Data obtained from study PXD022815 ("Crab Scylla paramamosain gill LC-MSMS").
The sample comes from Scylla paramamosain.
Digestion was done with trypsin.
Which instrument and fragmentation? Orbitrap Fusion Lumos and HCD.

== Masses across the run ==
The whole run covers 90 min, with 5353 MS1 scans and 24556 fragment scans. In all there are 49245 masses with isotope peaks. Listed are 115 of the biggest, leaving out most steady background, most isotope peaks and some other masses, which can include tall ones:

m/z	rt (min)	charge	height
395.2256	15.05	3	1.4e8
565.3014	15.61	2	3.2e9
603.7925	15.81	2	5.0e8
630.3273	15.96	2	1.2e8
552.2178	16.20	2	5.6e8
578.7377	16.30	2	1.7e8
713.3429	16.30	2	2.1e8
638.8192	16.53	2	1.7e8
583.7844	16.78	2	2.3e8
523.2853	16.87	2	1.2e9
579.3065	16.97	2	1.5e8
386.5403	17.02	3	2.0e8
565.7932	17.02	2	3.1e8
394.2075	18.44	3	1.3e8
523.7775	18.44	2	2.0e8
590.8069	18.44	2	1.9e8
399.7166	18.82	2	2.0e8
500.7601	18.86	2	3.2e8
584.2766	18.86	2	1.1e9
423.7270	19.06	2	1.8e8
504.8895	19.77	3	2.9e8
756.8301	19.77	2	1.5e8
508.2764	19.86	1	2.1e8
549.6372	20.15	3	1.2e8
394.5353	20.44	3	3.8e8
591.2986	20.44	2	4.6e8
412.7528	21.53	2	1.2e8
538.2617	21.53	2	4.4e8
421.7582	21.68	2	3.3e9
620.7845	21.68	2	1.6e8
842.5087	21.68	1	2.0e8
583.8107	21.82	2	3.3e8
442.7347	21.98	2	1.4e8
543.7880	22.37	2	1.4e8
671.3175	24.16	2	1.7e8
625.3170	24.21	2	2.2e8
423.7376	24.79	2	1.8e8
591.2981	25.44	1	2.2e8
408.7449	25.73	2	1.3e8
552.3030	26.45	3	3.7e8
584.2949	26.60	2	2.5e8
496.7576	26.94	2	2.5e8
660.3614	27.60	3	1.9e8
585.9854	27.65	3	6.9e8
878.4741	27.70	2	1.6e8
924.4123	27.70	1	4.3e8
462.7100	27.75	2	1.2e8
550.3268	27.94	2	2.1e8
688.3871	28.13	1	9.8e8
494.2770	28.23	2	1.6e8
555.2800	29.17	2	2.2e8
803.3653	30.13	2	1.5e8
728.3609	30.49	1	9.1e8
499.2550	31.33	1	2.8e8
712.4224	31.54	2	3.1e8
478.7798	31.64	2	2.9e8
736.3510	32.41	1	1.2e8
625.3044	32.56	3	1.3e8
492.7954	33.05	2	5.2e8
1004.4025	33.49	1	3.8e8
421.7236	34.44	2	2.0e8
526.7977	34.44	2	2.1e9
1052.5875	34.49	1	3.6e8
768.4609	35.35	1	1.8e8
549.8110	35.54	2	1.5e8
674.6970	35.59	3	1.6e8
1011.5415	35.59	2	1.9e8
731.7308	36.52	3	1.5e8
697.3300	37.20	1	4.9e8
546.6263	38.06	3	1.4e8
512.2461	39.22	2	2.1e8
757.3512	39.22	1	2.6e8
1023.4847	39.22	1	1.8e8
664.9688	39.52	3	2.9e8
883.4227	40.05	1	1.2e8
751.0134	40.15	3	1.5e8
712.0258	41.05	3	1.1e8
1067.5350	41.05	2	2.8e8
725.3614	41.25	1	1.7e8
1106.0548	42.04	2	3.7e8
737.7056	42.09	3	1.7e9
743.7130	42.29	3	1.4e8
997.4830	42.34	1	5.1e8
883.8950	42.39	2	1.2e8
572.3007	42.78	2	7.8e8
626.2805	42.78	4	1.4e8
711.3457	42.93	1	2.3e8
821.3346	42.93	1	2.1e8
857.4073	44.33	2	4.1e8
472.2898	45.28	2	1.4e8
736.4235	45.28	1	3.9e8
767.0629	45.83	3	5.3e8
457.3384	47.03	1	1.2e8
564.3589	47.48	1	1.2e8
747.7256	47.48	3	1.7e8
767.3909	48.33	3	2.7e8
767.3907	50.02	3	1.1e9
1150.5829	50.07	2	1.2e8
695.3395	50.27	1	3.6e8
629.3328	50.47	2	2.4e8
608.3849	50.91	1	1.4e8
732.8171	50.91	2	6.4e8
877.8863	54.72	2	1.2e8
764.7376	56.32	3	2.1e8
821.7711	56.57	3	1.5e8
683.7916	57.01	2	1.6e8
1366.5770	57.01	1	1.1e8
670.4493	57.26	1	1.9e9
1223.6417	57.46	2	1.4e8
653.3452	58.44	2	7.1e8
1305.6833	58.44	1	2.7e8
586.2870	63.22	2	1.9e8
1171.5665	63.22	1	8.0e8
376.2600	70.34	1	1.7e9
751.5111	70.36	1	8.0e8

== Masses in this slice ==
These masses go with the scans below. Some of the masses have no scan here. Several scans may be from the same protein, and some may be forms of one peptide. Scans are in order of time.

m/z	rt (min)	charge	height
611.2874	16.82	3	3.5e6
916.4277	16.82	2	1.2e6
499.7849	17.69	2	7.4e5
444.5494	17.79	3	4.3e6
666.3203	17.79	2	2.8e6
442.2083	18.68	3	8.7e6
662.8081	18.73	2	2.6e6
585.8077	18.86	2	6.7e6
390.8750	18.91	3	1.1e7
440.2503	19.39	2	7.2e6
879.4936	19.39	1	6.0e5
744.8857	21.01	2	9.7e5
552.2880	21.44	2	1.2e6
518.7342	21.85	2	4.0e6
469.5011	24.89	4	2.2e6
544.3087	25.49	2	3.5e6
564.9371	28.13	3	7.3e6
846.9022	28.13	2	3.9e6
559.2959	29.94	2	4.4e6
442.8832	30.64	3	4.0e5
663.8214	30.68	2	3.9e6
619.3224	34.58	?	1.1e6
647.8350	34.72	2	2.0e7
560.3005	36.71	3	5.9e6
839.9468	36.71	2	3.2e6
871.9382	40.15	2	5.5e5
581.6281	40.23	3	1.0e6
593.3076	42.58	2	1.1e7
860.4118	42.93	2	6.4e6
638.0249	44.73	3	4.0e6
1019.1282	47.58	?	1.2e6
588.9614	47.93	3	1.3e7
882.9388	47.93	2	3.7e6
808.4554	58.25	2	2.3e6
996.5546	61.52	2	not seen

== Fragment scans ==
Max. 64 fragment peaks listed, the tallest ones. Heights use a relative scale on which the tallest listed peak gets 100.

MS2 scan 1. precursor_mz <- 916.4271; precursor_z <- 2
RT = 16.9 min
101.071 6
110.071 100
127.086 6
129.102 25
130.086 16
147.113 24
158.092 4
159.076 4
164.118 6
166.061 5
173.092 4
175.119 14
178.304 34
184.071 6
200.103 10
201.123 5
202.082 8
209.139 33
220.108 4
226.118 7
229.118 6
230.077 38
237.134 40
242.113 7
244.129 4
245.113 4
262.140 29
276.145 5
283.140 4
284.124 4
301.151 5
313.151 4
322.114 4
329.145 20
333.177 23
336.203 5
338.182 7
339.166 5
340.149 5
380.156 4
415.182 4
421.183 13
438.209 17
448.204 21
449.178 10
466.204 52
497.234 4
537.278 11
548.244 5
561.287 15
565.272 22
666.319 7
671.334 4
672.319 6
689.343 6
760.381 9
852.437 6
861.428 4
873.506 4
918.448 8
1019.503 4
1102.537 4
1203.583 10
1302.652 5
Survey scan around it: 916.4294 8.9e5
Peak labels: 147.113 y1 +K; 262.140 y2 +D; 333.177 y3 +A; 448.204 y4 +D; 561.287 y5 +L; 689.343 y6 +Q; 760.381 y7 +A; 861.428 y8 +T; 918.448 y9 +G; 1019.503 y10 +T; 230.077 b2 +ND; 329.145 b3 +V; 466.204 b4 +H; 565.272 b5 +V; 666.319 b6 +T; 129.102 y1-H2O; 130.086 y1-NH3; 244.129 y2-H2O; 245.113 y2-NH3; 671.334 y6-H2O; 672.319 y6-NH3; 1102.537 y11-CH4SO; 1203.583 y12-CH4SO; 1302.652 y13-CH4SO; 449.178 b4-NH3; 548.244 b5-NH3; 202.082 a2; 301.151 a3; 438.209 a4; 537.278 a5; 159.076 internal TG; 173.092 internal TA; 200.103 internal AQ; 201.123 internal VT; 209.139 internal VH-CO; 229.118 internal LD; 237.134 internal VH; 336.203 internal VHV; 338.182 internal HVT; 415.182 internal LDAD; 101.071 Imm-Q; 110.071 Imm-H
Candidates, best first:
* NDVHVTM(+15.99)TGTAQLDADK (0.99)

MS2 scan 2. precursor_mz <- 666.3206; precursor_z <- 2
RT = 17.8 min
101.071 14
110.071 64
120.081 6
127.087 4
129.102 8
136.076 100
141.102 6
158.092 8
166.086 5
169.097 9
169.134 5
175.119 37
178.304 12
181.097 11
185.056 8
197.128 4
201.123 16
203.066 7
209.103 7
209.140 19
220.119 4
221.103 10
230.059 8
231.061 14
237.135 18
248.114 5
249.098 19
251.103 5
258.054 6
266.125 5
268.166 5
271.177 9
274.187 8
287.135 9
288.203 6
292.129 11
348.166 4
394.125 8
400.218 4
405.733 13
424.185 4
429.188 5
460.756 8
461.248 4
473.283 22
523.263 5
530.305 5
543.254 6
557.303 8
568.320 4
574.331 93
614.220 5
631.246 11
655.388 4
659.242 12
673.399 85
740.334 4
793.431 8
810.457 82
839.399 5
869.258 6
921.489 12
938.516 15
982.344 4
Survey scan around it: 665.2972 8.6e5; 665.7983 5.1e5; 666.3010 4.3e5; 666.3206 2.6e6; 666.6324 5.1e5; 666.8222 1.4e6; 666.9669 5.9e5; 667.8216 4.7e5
Peak labels: 175.119 y1 +R; 288.203 y2 +L; 473.283 y4 +GQ; 574.331 y5 +T; 673.399 y6 +V; 810.457 y7 +H; 405.733 y7++; 938.516 y8 +Q; 231.061 b2 +DD; 394.125 b3 +Y; 659.242 b5 +QH; 158.092 y1-NH3; 271.177 y2-NH3; 557.303 y5-NH3; 655.388 y6-H2O; 793.431 y7-NH3; 921.489 y8-NH3; 460.756 y8-H2O++; 461.248 y8-NH3++; 203.066 a2; 631.246 a5; 201.123 internal VT; 209.140 internal HV-CO; 237.135 internal HV; 266.125 internal QH; 287.135 internal TGQ; 292.129 internal YQ; 400.218 internal TGQL; 429.188 internal YQH; 101.071 Imm-Q; 110.071 Imm-H; 136.076 Imm-Y
Candidates, best first:
* DDYQHVTGQLR (0.99)

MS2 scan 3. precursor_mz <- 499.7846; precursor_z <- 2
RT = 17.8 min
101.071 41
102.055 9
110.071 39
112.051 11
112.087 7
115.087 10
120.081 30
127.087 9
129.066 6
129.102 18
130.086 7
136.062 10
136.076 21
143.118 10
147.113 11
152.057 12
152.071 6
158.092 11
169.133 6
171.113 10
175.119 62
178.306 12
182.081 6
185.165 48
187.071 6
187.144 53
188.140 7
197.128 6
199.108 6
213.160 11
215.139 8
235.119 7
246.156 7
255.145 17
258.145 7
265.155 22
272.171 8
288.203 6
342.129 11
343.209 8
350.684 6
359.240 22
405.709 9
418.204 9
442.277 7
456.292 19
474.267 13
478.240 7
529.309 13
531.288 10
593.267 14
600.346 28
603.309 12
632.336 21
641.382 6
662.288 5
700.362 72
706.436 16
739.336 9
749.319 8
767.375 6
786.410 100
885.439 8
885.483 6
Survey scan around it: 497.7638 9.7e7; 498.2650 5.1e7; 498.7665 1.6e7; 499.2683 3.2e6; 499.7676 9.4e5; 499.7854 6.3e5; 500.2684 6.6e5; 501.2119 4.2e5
Peak labels: 175.119 y1 +R; 272.171 y2 +P; 343.209 y3 +A; 442.277 y4 +V; 529.309 y5 +S; 265.155 y5++; 600.346 y6 +A; 786.410 y8 +GE; 885.483 y9 +V; 213.160 b2 +LV; 158.092 y1-NH3; 255.145 y2-NH3; 185.165 a2; 258.145 internal ASV; 102.055 Imm-E; 112.087 Imm-R-NH3
Candidates, best first:
* LVGEASVAPR (0.99)

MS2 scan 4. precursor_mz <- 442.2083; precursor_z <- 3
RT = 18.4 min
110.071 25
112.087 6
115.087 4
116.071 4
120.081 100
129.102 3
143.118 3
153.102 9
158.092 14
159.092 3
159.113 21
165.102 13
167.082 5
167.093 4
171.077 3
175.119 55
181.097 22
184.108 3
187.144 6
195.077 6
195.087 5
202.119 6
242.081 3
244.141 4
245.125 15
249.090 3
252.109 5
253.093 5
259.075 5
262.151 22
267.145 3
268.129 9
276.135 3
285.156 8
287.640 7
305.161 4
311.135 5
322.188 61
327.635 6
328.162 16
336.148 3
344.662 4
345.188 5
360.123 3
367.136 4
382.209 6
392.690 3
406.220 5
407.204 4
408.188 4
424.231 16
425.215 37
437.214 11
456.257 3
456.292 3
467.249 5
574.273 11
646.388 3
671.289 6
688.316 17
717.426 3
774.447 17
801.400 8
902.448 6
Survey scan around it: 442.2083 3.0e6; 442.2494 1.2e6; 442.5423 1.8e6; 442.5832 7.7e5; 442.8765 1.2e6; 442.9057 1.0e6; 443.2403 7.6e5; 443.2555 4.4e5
Peak labels: 175.119 y1 +R; 322.188 y2 +F; 437.214 y3 +D; 574.273 y4 +H; 287.640 y4++; 688.316 y5 +N; 344.662 y5++; 801.400 y6 +L; 902.448 y7 +T; 276.135 b2 +FQ; 158.092 y1-NH3; 305.161 y2-NH3; 671.289 y5-NH3; 336.148 y5-NH3++; 392.690 y6-NH3++; 249.090 internal M(+15.99)T; 252.109 internal NH; 253.093 internal HD; 367.136 internal NHD; 110.071 Imm-H; 112.087 Imm-R-NH3; 120.081 Imm-F
Candidates, best first:
* FQM(+15.99)TLNHDFR (0.99)

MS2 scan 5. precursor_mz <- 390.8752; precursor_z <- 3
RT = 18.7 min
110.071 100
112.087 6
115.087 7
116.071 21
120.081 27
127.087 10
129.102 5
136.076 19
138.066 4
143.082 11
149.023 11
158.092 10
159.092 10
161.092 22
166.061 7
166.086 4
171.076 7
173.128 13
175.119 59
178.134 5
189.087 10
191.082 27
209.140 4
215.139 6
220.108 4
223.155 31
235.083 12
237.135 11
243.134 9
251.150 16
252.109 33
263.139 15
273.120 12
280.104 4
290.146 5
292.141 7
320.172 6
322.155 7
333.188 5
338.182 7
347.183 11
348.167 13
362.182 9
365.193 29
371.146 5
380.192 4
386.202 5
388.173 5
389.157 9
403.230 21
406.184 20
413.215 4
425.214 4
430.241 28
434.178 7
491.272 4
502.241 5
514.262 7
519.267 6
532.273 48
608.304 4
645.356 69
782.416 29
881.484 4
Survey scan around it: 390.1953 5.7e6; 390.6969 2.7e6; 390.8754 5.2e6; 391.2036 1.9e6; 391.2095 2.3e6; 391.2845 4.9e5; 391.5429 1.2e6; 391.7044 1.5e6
Peak labels: 175.119 y1 +R; 290.146 y2 +D; 403.230 y3 +L; 532.273 y4 +E; 645.356 y5 +I; 782.416 y6 +H; 189.087 b2 +TS; 158.092 y1-NH3; 273.120 y2-NH3; 386.202 y3-NH3; 514.262 y4-H2O; 171.076 b2-H2O; 161.092 a2; 209.140 internal VH-CO; 215.139 internal IE-CO; 223.155 internal HI-CO; 237.135 internal VH; 243.134 internal IE; 251.150 internal HI; 320.172 internal TVH-H2O; 338.182 internal TVH; 362.182 internal HIE-H2O; 380.192 internal HIE; 425.214 internal STVH; 110.071 Imm-H; 112.087 Imm-R-NH3
Candidates, best first:
* TSTVHIELDR (0.99)

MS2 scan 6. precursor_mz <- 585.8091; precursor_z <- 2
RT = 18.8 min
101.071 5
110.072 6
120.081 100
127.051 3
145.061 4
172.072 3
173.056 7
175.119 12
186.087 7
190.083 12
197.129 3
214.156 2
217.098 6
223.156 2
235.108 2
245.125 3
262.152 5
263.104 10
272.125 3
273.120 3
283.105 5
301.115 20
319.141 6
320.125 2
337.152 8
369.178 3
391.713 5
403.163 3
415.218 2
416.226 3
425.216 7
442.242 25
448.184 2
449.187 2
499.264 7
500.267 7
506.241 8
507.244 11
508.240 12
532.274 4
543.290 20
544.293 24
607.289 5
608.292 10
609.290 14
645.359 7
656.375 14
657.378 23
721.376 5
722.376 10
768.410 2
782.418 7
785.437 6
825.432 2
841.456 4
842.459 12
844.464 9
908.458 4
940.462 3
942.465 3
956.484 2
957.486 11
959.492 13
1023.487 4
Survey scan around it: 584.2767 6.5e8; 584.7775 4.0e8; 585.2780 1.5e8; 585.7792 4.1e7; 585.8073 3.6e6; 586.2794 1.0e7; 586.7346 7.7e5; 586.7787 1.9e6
The same neutral mass as scan 5, in a different charge state and at about the same time. The peaks in common include that scan's y1, y4, y5 and y6.
Peak labels: 175.119 y1 +R; 532.274 y4 +ELD; 645.359 y5 +I; 782.418 y6 +H; 391.713 y6++; 273.120 y2-NH3; 272.125 b3-H2O; 110.072 Imm-H
Candidates, best first:
* TSTVHIELDR (0.90)

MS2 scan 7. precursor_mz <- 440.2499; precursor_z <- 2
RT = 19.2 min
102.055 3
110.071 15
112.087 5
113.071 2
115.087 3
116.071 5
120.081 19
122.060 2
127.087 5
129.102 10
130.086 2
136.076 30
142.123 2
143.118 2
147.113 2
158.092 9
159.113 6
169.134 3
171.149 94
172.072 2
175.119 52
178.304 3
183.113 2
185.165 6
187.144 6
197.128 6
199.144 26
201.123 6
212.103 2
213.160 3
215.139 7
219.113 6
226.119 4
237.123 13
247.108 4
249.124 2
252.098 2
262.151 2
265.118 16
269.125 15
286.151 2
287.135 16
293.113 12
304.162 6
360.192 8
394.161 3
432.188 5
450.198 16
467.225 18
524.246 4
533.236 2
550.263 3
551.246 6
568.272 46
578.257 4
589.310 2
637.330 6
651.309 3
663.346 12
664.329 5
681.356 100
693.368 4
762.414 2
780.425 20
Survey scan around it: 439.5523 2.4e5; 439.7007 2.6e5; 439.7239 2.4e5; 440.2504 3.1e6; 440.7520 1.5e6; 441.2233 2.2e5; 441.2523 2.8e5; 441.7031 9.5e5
Peak labels: 175.119 y1 +R; 304.162 y2 +E; 467.225 y3 +Y; 568.272 y4 +T; 681.356 y5 +L; 780.425 y6 +V; 199.144 b2 +VV; 158.092 y1-NH3; 286.151 y2-H2O; 287.135 y2-NH3; 450.198 y3-NH3; 550.263 y4-H2O; 551.246 y4-NH3; 663.346 y5-H2O; 664.329 y5-NH3; 762.414 y6-H2O; 171.149 a2; 185.165 internal VL-CO; 187.144 internal LT-CO; 197.128 internal LT-H2O; 213.160 internal VL; 215.139 internal LT; 237.123 internal TY-CO; 247.108 internal TY-H2O; 265.118 internal TY; 293.113 internal YE; 394.161 internal TYE; 102.055 Imm-E; 112.087 Imm-R-NH3; 136.076 Imm-Y
Candidates, best first:
* VVLTYER (0.99)

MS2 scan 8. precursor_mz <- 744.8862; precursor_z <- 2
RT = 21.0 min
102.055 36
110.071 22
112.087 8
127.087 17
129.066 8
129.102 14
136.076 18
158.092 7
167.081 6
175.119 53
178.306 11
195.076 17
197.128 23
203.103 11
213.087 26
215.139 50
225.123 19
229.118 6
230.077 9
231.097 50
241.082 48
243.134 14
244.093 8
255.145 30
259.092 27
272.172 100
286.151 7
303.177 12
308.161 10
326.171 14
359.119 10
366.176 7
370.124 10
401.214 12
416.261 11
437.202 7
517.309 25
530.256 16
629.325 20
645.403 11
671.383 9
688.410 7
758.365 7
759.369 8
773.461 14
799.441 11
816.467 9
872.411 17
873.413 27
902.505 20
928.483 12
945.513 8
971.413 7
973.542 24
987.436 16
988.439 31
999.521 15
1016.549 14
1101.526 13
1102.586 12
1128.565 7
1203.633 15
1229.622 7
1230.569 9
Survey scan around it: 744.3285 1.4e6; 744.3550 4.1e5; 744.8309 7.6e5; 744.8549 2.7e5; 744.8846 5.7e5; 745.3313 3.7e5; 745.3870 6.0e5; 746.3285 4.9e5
Peak labels: 175.119 y1 +R; 303.177 y2 +Q; 416.261 y3 +L; 517.309 y4 +T; 688.410 y5 +K(+43.01); 816.467 y6 +Q; 945.513 y7 +E; 1016.549 y8 +A; 243.134 b2 +EL; 158.092 y1-NH3; 286.151 y2-NH3; 671.383 y5-NH3; 799.441 y6-NH3; 928.483 y7-NH3; 999.521 y8-NH3; 1128.565 y9-NH3; 1229.622 y10-NH3; 225.123 b2-H2O; 326.171 b3-H2O; 102.055 a1; 215.139 a2; 401.214 internal QK(+43.01)T; 530.256 internal EQK(+43.01)T; 112.087 Imm-R-NH3
Candidates, best first:
* ELTEAEQK(+43.01)TLQR (0.90)

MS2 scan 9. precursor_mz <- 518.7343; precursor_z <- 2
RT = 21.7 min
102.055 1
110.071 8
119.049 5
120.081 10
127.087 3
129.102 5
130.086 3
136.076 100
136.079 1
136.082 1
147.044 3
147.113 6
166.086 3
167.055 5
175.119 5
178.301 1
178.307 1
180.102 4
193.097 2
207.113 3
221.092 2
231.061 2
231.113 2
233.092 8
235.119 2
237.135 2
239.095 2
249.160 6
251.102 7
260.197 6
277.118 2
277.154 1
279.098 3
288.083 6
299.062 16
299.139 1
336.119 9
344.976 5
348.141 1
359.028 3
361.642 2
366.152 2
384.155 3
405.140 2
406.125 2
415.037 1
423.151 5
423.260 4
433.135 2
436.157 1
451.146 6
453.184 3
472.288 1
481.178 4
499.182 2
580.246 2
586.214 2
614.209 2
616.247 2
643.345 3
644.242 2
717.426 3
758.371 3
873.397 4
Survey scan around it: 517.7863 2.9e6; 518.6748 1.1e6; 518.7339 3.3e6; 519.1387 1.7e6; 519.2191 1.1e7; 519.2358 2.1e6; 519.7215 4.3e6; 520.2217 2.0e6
Peak labels: 147.113 y1 +K; 260.197 y2 +I; 423.260 y3 +Y; 643.345 y5 +GY; 758.371 y6 +D; 873.397 y7 +D; 279.098 b2 +YD; 451.146 b4 +DG; 614.209 b5 +Y; 129.102 y1-H2O; 130.086 y1-NH3; 433.135 b4-H2O; 251.102 a2; 423.151 a4; 586.214 a5; 193.097 internal GY-CO; 221.092 internal GY; 231.061 internal DD; 249.160 internal YI-CO; 277.154 internal YI; 288.083 internal DDG; 336.119 internal DGY; 384.155 internal GYY; 499.182 internal DGYY; 136.076 Imm-Y
Candidates, best first:
* YDDGYYIK (0.99)

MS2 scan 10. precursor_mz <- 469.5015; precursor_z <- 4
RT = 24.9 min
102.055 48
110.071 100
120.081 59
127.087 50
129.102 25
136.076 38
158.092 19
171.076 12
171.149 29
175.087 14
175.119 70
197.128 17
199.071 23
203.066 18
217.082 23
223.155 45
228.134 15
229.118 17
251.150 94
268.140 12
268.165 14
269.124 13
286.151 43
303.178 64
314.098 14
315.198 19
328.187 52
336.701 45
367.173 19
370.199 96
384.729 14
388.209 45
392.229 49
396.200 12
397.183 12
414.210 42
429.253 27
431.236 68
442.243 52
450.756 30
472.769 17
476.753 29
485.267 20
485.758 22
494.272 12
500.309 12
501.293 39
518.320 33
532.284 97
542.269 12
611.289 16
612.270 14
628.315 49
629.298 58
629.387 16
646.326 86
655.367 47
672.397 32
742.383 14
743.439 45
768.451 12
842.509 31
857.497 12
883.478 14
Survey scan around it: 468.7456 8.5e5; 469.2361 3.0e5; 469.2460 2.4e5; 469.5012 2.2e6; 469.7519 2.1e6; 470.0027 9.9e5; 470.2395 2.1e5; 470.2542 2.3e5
Peak labels: 175.119 y1 +R; 303.178 y2 +Q; 431.236 y3 +Q; 532.284 y4 +T; 646.326 y5 +N; 251.150 b2 +HL; 388.209 b3 +H; 501.293 b4 +L; 672.397 b5 +K(+43.01); 336.701 b5++; 450.756 b7++ +LD; 494.272 b8++ +S; 158.092 y1-NH3; 286.151 y2-NH3; 414.210 y3-NH3; 628.315 y5-H2O; 629.298 y5-NH3; 742.383 y6-NH3; 370.199 b3-H2O; 655.367 b5-NH3; 328.187 b5-NH3++; 768.451 b6-NH3; 384.729 b6-NH3++; 883.478 b7-NH3; 442.243 b7-NH3++; 485.267 b8-H2O++; 485.758 b8-NH3++; 223.155 a2; 199.071 internal SE-H2O; 203.066 internal DS; 217.082 internal SE; 228.134 internal LN; 229.118 internal LD; 102.055 Imm-E; 110.071 Imm-H
Candidates, best first:
* HLHLK(+43.01)LDSELNTQQR (0.75)

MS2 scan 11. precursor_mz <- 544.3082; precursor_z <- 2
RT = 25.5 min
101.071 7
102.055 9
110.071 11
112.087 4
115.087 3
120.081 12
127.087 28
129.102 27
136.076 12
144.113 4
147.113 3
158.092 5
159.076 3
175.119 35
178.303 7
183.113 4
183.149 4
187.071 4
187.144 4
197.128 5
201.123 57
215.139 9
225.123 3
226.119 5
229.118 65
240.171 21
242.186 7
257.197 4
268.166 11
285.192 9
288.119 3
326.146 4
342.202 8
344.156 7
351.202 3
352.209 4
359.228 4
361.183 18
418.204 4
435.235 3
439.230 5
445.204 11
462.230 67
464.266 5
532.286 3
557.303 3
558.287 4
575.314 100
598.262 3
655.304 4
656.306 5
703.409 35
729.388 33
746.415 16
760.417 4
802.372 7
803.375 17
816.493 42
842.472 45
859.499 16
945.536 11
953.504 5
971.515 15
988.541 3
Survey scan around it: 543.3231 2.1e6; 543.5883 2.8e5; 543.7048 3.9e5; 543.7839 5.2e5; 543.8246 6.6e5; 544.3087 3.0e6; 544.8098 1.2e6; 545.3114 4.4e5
Peak labels: 175.119 y1 +R; 361.183 y3 +GE; 462.230 y4 +T; 575.314 y5 +I; 746.415 y6 +K(+43.01); 859.499 y7 +L; 988.541 y8 +E; 229.118 b2 +VE; 342.202 b3 +L; 158.092 y1-NH3; 344.156 y3-NH3; 445.204 y4-NH3; 557.303 y5-H2O; 558.287 y5-NH3; 729.388 y6-NH3; 842.472 y7-NH3; 971.515 y8-NH3; 201.123 a2; 159.076 internal TG; 187.071 internal GE; 187.144 internal IT-CO; 197.128 internal IT-H2O; 215.139 internal IT; 257.197 internal LK(+43.01)-CO; 285.192 internal LK(+43.01); 288.119 internal TGE; 102.055 Imm-E; 112.087 Imm-R-NH3
Candidates, best first:
* VELK(+43.01)ITGER (0.90)

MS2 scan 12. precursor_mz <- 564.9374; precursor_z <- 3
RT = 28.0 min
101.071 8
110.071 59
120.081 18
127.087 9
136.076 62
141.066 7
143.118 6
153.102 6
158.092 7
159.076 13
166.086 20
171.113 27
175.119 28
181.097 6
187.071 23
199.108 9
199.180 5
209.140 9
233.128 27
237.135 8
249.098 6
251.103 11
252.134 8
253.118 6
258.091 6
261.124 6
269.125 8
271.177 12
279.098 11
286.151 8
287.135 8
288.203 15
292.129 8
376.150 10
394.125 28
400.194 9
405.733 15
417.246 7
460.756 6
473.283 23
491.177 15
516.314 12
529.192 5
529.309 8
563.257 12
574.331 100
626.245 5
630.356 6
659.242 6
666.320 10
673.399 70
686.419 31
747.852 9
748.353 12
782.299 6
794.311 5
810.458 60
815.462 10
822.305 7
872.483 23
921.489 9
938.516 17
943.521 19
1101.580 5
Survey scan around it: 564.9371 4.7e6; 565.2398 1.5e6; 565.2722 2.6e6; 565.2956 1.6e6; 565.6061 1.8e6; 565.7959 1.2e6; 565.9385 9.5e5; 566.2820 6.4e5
Compared with scan 2, this peptide measures about 361.16 Da heavier. Shared peaks include that scan's y1, y2, y4, y5, y6, y7, y7++ and y8.
Peak labels: 175.119 y1 +R; 288.203 y2 +L; 473.283 y4 +GQ; 574.331 y5 +T; 673.399 y6 +V; 810.458 y7 +H; 405.733 y7++; 938.516 y8 +Q; 1101.580 y9 +Y; 666.320 y11++ +DD; 747.852 y12++ +Y; 199.108 b2 +TP; 158.092 y1-NH3; 271.177 y2-NH3; 921.489 y8-NH3; 460.756 y8-H2O++; 181.097 b2-H2O; 171.113 a2; 141.066 internal TG-H2O; 159.076 internal TG; 209.140 internal HV-CO; 233.128 internal PY-CO; 237.135 internal HV; 251.103 internal YD-CO; 261.124 internal PY; 269.125 internal TGQ-H2O; 279.098 internal YD; 287.135 internal TGQ; 292.129 internal YQ; 376.150 internal PYD; 394.125 internal YDD; 491.177 internal PYDD; 782.299 internal PYDDYQ; 101.071 Imm-Q; 110.071 Imm-H; 136.076 Imm-Y; 748.353 y12++ M+1
Candidates, best first:
* TPYDDYQHVTGQLR (0.99)

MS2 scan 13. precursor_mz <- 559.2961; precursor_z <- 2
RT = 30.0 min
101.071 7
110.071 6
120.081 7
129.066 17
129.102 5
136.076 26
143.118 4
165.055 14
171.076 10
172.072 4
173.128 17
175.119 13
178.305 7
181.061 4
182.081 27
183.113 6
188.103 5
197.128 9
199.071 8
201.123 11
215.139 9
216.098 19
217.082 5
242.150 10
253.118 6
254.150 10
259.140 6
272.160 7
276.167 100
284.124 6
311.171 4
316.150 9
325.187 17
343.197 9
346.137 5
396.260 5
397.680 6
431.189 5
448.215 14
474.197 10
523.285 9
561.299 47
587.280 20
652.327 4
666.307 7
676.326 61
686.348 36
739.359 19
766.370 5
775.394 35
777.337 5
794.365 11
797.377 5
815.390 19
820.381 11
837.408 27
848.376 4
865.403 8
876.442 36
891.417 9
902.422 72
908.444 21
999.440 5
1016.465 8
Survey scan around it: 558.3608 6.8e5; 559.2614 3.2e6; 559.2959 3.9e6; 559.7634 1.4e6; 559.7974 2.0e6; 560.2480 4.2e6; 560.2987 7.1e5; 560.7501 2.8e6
Peak labels: 175.119 y1 +R; 276.167 y2 +T; 448.215 y4 +GD; 561.299 y5 +I; 676.326 y6 +D; 775.394 y7 +V; 876.442 y8 +T; 129.066 b2 +AG; 242.150 b3 +L; 343.197 b4 +T; 259.140 y2-NH3; 431.189 y4-NH3; 325.187 b4-H2O; 101.071 a2; 254.150 internal GLT-H2O; 272.160 internal GLT; 316.150 internal TVD
Candidates, best first:
* AGLTVDIGDTR (0.99)

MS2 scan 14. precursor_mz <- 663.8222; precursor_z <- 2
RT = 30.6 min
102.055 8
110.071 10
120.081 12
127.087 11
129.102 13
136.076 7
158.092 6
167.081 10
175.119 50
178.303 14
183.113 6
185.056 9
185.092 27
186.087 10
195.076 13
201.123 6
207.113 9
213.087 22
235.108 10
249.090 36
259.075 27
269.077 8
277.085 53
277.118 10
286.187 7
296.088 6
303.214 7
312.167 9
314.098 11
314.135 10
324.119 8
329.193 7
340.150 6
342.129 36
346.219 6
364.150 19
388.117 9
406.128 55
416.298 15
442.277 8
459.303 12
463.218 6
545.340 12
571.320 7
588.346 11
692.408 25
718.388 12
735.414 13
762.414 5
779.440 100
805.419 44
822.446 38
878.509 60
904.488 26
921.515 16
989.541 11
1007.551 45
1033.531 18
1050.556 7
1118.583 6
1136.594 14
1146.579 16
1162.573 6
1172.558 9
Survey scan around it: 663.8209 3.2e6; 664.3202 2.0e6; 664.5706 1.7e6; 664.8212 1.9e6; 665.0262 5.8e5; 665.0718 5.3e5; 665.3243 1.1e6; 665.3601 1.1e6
Peak labels: 175.119 y1 +R; 346.219 y2 +K(+43.01); 459.303 y3 +I; 588.346 y4 +E; 735.414 y5 +F; 822.446 y6 +S; 921.515 y7 +V; 1050.556 y8 +E; 277.085 b2 +M(+15.99)E; 406.128 b3 +E; 158.092 y1-NH3; 329.193 y2-NH3; 442.277 y3-NH3; 571.320 y4-NH3; 718.388 y5-NH3; 805.419 y6-NH3; 904.488 y7-NH3; 1033.531 y8-NH3; 1162.573 y9-NH3; 213.087 b2-CH4SO; 259.075 b2-H2O; 342.129 b3-CH4SO; 388.117 b3-H2O; 249.090 a2; 207.113 internal SF-CO; 235.108 internal SF; 277.118 internal FE; 364.150 internal SFE; 463.218 internal EVSF; 102.055 Imm-E; 120.081 Imm-F
Candidates, best first:
* M(+15.99)EEVSFEIK(+43.01)R (0.85)

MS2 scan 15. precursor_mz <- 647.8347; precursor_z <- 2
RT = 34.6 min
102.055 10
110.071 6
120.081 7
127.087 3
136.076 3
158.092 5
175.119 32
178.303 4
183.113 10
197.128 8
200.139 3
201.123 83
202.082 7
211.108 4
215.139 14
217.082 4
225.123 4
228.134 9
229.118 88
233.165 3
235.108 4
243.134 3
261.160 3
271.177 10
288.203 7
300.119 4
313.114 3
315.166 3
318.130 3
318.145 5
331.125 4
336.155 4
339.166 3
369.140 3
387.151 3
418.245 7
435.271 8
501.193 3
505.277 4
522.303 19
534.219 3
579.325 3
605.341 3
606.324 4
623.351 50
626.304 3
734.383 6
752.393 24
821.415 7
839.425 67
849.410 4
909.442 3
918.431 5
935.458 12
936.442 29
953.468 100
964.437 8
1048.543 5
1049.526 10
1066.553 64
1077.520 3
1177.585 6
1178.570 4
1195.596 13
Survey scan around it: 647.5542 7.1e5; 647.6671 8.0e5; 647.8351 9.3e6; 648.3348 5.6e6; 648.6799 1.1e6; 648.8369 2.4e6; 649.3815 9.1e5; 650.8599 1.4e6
Peak labels: 175.119 y1 +R; 288.203 y2 +L; 435.271 y3 +F; 522.303 y4 +S; 623.351 y5 +T; 752.393 y6 +E; 839.425 y7 +S; 953.468 y8 +N; 1066.553 y9 +I; 1195.596 y10 +E; 229.118 b2 +VE; 158.092 y1-NH3; 271.177 y2-NH3; 418.245 y3-NH3; 505.277 y4-NH3; 605.341 y5-H2O; 606.324 y5-NH3; 734.383 y6-H2O; 821.415 y7-H2O; 935.458 y8-H2O; 936.442 y8-NH3; 1048.543 y9-H2O; 1049.526 y9-NH3; 1177.585 y10-H2O; 1178.570 y10-NH3; 211.108 b2-H2O; 201.123 a2; 200.139 internal IN-CO; 202.082 internal NS; 215.139 internal EI-CO; 217.082 internal SE; 225.123 internal EI-H2O; 228.134 internal IN; 233.165 internal FL-CO; 235.108 internal SF; 243.134 internal EI; 261.160 internal FL; 300.119 internal SET-H2O; 313.114 internal NSE-H2O; 315.166 internal INS; 318.130 internal SET; 318.145 internal TSF-H2O; 331.125 internal NSE; 336.155 internal TSF; 102.055 Imm-E; 120.081 Imm-F
Candidates, best first:
* VEINSETSFLR (0.99)

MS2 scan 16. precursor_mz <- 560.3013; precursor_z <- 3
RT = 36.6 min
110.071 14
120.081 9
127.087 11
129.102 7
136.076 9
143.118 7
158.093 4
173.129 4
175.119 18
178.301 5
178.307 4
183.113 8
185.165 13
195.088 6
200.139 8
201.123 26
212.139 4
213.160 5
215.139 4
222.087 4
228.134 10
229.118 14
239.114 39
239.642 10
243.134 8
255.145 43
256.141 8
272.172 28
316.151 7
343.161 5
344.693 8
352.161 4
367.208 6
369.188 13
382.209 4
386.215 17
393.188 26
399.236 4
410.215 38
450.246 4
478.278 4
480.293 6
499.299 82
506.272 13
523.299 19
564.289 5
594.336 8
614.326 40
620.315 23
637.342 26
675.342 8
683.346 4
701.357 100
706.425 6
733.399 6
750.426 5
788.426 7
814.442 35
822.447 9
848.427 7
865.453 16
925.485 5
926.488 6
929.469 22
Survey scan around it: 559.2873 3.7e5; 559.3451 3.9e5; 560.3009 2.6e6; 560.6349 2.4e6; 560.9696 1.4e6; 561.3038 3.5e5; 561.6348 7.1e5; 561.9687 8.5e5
Peak labels: 175.119 y1 +R; 272.172 y2 +P; 386.215 y3 +N; 499.299 y4 +L; 614.326 y5 +D; 701.357 y6 +S; 814.442 y7 +I; 929.469 y8 +D; 239.114 b2 +TH; 410.215 b3 +K(+43.01); 523.299 b4 +I; 637.342 b5 +N; 750.426 b6 +I; 865.453 b7 +D; 158.093 y1-NH3; 255.145 y2-NH3; 369.188 y3-NH3; 683.346 y6-H2O; 393.188 b3-NH3; 506.272 b4-NH3; 620.315 b5-NH3; 733.399 b6-NH3; 848.427 b7-NH3; 173.129 internal IS-CO; 183.113 internal IS-H2O; 200.139 internal IN-CO; 201.123 internal IS; 228.134 internal IN; 229.118 internal ID; 316.151 internal DIS; 343.161 internal NID; 399.236 internal K(+43.01)IN; 110.071 Imm-H
Candidates, best first:
* THK(+43.01)INIDISDLNPR (0.90)

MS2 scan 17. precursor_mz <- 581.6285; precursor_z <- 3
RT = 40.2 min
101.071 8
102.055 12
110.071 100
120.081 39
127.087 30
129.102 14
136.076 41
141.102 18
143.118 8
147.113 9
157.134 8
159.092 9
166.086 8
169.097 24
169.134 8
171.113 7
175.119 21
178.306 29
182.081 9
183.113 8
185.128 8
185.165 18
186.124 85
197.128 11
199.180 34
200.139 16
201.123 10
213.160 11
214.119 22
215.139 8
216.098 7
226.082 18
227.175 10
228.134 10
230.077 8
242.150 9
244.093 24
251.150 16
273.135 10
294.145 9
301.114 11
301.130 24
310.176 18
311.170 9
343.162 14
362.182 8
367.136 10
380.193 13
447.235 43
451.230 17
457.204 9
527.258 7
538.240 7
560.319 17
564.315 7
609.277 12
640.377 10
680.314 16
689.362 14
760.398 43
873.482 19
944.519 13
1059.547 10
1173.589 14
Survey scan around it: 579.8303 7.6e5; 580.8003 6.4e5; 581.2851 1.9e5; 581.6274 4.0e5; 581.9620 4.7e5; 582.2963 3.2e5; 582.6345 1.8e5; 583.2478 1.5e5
Peak labels: 147.113 y1 +K; 310.176 y2 +Y; 447.235 y3 +H; 560.319 y4 +I; 689.362 y5 +E; 760.398 y6 +A; 873.482 y7 +L; 944.519 y8 +A; 1059.547 y9 +D; 1173.589 y10 +N; 214.119 b2 +NV; 343.162 b3 +E; 457.204 b4 +N; 129.102 y1-H2O; 186.124 a2; 157.134 internal AL-CO; 185.128 internal AL; 200.139 internal NI-CO; 216.098 internal EN-CO; 226.082 internal EN-H2O; 228.134 internal NI; 230.077 internal ND; 244.093 internal EN; 251.150 internal IH; 273.135 internal HY-CO; 301.114 internal NDA; 301.130 internal HY; 362.182 internal EIH-H2O; 380.193 internal EIH; 451.230 internal AEIH; 102.055 Imm-E; 110.071 Imm-H; 136.076 Imm-Y
Candidates, best first:
* NVENINDALAEIHYK (0.99)

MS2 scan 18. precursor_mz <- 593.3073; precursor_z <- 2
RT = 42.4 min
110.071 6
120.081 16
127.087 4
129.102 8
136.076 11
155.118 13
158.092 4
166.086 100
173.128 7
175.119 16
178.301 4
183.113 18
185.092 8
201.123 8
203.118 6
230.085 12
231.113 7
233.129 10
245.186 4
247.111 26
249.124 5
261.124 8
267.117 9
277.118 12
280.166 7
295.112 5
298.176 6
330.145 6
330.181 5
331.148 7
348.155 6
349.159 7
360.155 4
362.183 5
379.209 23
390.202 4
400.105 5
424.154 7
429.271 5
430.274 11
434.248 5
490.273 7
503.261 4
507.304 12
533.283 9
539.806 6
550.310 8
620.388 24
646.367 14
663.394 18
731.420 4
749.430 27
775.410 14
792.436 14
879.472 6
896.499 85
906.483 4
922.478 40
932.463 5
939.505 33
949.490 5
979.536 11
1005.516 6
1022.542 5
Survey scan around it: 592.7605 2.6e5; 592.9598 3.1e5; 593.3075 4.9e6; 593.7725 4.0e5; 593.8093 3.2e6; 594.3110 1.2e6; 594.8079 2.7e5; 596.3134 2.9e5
Peak labels: 175.119 y1 +R; 379.209 y3 +GF; 550.310 y4 +K(+43.01); 663.394 y5 +L; 792.436 y6 +E; 939.505 y7 +F; 247.111 b2 +VM(+15.99); 158.092 y1-NH3; 362.183 y3-NH3; 533.283 y4-NH3; 646.367 y5-NH3; 775.410 y6-NH3; 922.478 y7-NH3; 1022.542 y8-CH4SO; 183.113 b2-CH4SO; 330.181 b3-CH4SO; 390.202 internal FEL; 424.154 internal M(+15.99)FE; 120.081 Imm-F
Candidates, best first:
* VM(+15.99)FELK(+43.01)GFR (0.85)

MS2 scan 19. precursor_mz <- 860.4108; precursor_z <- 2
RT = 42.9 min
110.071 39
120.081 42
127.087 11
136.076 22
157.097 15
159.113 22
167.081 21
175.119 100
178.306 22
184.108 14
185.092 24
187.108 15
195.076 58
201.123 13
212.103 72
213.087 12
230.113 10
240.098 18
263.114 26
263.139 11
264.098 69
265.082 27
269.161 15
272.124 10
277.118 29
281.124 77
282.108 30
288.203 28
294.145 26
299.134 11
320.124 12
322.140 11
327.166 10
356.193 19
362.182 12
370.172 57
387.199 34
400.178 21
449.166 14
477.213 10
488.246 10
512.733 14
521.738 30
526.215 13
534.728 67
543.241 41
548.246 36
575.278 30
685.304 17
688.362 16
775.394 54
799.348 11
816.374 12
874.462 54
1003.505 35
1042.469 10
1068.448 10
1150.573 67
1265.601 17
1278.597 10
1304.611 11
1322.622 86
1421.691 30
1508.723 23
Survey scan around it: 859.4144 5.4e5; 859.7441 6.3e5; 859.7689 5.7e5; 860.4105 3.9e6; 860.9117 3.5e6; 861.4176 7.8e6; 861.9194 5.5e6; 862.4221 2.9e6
Peak labels: 175.119 y1 +R; 387.199 y3 +PD; 488.246 y4 +T; 575.278 y5 +S; 688.362 y6 +I; 775.394 y7 +S; 874.462 y8 +V; 1003.505 y9 +E; 1150.573 y10 +F; 1265.601 y11 +D; 1322.622 y12 +G; 1421.691 y13 +V; 1508.723 y14 +S; 212.103 b2 +NP; 299.134 b3 +S; 370.172 y3-NH3; 1304.611 y12-H2O; 195.076 b2-NH3; 281.124 b3-H2O; 282.108 b3-NH3; 184.108 a2; 157.097 internal VG; 159.113 internal SV-CO; 167.081 internal PS-H2O; 185.092 internal PS; 187.108 internal SV; 201.123 internal SI; 213.087 internal PD; 272.124 internal VGD; 277.118 internal FE; 320.124 internal GDF; 449.166 internal GDFE; 120.081 Imm-F
Candidates, best first:
* NPSVGDFEVSISTPDR (0.99)

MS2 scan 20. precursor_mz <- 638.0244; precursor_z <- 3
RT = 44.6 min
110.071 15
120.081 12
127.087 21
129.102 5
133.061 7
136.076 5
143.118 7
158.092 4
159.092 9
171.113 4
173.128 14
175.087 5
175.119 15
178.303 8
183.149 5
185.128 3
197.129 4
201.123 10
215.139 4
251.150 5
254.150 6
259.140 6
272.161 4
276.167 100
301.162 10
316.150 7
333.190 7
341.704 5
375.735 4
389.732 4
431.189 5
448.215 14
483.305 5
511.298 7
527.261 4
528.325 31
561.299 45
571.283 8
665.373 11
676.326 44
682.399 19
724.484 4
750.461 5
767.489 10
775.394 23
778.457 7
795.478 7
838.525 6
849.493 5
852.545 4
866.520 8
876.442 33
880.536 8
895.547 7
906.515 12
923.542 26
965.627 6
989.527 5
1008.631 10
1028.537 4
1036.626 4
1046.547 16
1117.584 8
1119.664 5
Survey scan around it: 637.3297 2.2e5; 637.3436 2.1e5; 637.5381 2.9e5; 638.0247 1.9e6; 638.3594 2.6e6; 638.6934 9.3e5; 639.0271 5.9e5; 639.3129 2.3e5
Peak labels: nothing assigned
Candidates, best first: no reliable match

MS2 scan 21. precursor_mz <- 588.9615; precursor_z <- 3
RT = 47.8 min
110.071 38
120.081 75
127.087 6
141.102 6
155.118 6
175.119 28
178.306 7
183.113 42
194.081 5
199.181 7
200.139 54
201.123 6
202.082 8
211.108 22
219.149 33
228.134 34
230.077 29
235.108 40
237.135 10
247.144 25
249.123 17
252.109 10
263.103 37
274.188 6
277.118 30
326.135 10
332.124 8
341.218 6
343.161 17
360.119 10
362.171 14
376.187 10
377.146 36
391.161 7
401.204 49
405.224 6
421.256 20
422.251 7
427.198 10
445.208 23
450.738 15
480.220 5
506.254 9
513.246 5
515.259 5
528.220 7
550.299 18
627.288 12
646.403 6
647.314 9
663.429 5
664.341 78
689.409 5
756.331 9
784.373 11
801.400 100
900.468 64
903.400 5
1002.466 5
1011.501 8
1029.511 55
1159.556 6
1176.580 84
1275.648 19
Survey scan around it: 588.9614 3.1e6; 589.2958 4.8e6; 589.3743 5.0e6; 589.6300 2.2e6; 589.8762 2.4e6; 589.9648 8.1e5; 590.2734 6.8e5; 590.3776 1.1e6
Peak labels: 175.119 y1 +R; 274.188 y2 +V; 421.256 y3 +F; 550.299 y4 +E; 664.341 y5 +N; 801.400 y6 +H; 401.204 y6++; 900.468 y7 +V; 450.738 y7++; 1029.511 y8 +E; 515.259 y8++; 1176.580 y9 +F; 1275.648 y10 +V; 228.134 b2 +LN; 343.161 b3 +D; 647.314 y5-NH3; 784.373 y6-NH3; 1011.501 y8-H2O; 506.254 y8-H2O++; 1159.556 y9-NH3; 211.108 b2-NH3; 326.135 b3-NH3; 200.139 a2; 202.082 internal ND-CO; 219.149 internal FV-CO; 230.077 internal ND; 235.108 internal DF-CO; 237.135 internal VH; 247.144 internal FV; 249.123 internal FE-CO; 252.109 internal HN; 263.103 internal DF; 277.118 internal FE; 362.171 internal DFV; 376.187 internal VFE; 377.146 internal NDF; 391.161 internal NEF; 480.220 internal EVHN; 513.246 internal FEVH; 528.220 internal HNEF; 110.071 Imm-H; 120.081 Imm-F
Candidates, best first:
* LNDFVFEVHNEFVR (0.99)

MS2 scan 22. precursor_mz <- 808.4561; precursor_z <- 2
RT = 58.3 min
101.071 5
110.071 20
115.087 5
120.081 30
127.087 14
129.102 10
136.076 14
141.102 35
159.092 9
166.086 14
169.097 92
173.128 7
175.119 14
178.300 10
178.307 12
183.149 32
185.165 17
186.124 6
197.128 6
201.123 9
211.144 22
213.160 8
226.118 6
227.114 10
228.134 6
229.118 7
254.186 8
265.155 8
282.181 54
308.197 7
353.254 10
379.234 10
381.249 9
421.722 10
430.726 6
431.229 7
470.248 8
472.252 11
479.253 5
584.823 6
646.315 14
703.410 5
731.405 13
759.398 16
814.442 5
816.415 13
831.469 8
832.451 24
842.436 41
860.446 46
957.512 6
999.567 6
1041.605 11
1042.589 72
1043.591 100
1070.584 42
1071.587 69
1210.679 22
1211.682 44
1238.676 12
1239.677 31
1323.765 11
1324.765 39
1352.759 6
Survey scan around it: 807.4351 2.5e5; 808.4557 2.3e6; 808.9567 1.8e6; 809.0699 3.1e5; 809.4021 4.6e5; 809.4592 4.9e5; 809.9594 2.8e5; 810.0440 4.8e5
Peak labels: 166.086 y1 +F; 265.155 y2 +V; 472.252 b4; 646.315 b6 +SS; 759.398 b7 +L; 860.446 b8 +T; 430.726 b8++; 479.253 b9++ +P; 1070.584 b10 +L; 1238.676 b12 +PA; 227.114 b2-NH3; 842.436 b8-H2O; 421.722 b8-H2O++; 470.248 b9-H2O++; 731.405 a7; 832.451 a8; 1042.589 a10; 1210.679 a12; 282.181 internal LPA; 308.197 internal PLP; 379.234 internal PLPA; 381.249 internal PALV; 120.081 Imm-F
Candidates, best first:
* SRVESSLTPLPALVF (0.99)

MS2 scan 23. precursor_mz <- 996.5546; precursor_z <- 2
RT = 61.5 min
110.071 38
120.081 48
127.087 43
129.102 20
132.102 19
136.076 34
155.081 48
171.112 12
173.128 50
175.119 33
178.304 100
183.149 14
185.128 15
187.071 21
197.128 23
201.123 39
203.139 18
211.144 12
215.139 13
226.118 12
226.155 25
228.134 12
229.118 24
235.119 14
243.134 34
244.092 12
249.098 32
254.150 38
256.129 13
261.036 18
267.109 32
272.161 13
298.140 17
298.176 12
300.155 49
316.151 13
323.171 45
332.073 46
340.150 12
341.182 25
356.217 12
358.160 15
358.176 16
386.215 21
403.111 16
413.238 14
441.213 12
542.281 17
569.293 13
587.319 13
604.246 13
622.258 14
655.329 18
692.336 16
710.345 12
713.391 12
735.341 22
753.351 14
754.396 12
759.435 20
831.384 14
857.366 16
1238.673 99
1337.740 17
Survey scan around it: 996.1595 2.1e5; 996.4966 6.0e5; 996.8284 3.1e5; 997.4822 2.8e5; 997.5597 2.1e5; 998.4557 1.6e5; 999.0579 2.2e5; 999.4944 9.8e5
Peak labels: 175.119 y1 +R; 386.215 y3 +PN; 713.391 y6 +EVV; 1238.673 y11; 1337.740 y12 +V; 187.071 b2 +DA; 300.155 b3 +L; 413.238 b4 +L; 542.281 b5 +E; 272.161 a3
Candidates, best first:
* DALLELVPVTVEEVVPNR (0.99)

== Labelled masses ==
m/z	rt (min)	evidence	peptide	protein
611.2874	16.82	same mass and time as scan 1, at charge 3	NDVHVTM(+15.99)TGTAQLDADK	Discoidal lipoprotein and beta-glucan binding protein (A0A7T1ND56)
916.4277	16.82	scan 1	NDVHVTM(+15.99)TGTAQLDADK	Discoidal lipoprotein and beta-glucan binding protein (A0A7T1ND56)
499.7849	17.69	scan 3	LVGEASVAPR	Discoidal lipoprotein and beta-glucan binding protein (A0A7T1ND56)
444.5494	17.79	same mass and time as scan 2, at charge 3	DDYQHVTGQLR	Discoidal lipoprotein and beta-glucan binding protein (A0A7T1ND56)
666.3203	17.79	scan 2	DDYQHVTGQLR	Discoidal lipoprotein and beta-glucan binding protein (A0A7T1ND56)
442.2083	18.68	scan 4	FQM(+15.99)TLNHDFR	Discoidal lipoprotein and beta-glucan binding protein (A0A7T1ND56)
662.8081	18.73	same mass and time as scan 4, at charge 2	FQM(+15.99)TLNHDFR	Discoidal lipoprotein and beta-glucan binding protein (A0A7T1ND56)
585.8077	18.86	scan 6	TSTVHIELDR	Discoidal lipoprotein and beta-glucan binding protein (A0A7T1ND56)
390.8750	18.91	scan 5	TSTVHIELDR	Discoidal lipoprotein and beta-glucan binding protein (A0A7T1ND56)
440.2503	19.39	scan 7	VVLTYER	Discoidal lipoprotein and beta-glucan binding protein (A0A7T1ND56)
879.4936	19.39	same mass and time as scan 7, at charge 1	VVLTYER	Discoidal lipoprotein and beta-glucan binding protein (A0A7T1ND56)
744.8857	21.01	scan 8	ELTEAEQK(+43.01)TLQR	Uncharacterized protein (A0AAW0SFY0)
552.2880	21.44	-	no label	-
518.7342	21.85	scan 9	YDDGYYIK	Discoidal lipoprotein and beta-glucan binding protein (A0A7T1ND56)
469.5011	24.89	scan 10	HLHLK(+43.01)LDSELNTQQR (uncertain)	Discoidal lipoprotein and beta-glucan binding protein (A0A7T1ND56), if the peptide is right
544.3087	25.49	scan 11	VELK(+43.01)ITGER	Discoidal lipoprotein and beta-glucan binding protein (A0A7T1ND56)
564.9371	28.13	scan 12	TPYDDYQHVTGQLR	Discoidal lipoprotein and beta-glucan binding protein (A0A7T1ND56)
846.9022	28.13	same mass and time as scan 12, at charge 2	TPYDDYQHVTGQLR	Discoidal lipoprotein and beta-glucan binding protein (A0A7T1ND56)
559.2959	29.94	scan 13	AGLTVDIGDTR	Discoidal lipoprotein and beta-glucan binding protein (A0A7T1ND56)
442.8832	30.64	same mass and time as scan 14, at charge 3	M(+15.99)EEVSFEIK(+43.01)R	Discoidal lipoprotein and beta-glucan binding protein (A0A7T1ND56)
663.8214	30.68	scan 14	M(+15.99)EEVSFEIK(+43.01)R	Discoidal lipoprotein and beta-glucan binding protein (A0A7T1ND56)
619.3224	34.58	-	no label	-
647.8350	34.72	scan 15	VEINSETSFLR	Discoidal lipoprotein and beta-glucan binding protein (A0A7T1ND56)
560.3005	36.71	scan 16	THK(+43.01)INIDISDLNPR	Discoidal lipoprotein and beta-glucan binding protein (A0A7T1ND56)
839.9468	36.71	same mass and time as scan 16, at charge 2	THK(+43.01)INIDISDLNPR	Discoidal lipoprotein and beta-glucan binding protein (A0A7T1ND56)
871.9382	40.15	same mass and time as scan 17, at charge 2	NVENINDALAEIHYK	Discoidal lipoprotein and beta-glucan binding protein (A0A7T1ND56)
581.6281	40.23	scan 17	NVENINDALAEIHYK	Discoidal lipoprotein and beta-glucan binding protein (A0A7T1ND56)
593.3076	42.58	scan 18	VM(+15.99)FELK(+43.01)GFR	Discoidal lipoprotein and beta-glucan binding protein (A0A7T1ND56)
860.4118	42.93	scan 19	NPSVGDFEVSISTPDR	Discoidal lipoprotein and beta-glucan binding protein (A0A7T1ND56)
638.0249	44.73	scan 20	no label	-
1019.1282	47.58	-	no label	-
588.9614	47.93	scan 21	LNDFVFEVHNEFVR	Discoidal lipoprotein and beta-glucan binding protein (A0A7T1ND56)
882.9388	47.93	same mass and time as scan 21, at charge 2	LNDFVFEVHNEFVR	Discoidal lipoprotein and beta-glucan binding protein (A0A7T1ND56)
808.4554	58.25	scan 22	SRVESSLTPLPALVF	Discoidal lipoprotein and beta-glucan binding protein (A0A7T1ND56)
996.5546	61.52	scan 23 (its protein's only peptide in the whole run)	DALLELVPVTVEEVVPNR	K Homology domain-containing protein (A0AAW0TCQ9) (rests on one peptide)

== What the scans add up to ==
- Scans 1, 2, 3, 4, 5, 6, 7, 9, 11, 12, 13, 14, 15, 16, 17, 18, 19, 21 and 22: 18 peptides of Discoidal lipoprotein and beta-glucan binding protein (A0A7T1ND56). These scans cover residues 2847-2856, 3026-3035, 3102-3110, 3125-3138, 3318-3327, 3358-3373, 3568-3581, 3601-3610, 3664-3678, 3783-3789, 3842-3858, 3896-3915, 3922-3932 and 3957-3993 of its 4831 residues. Scan 10 may belong here too.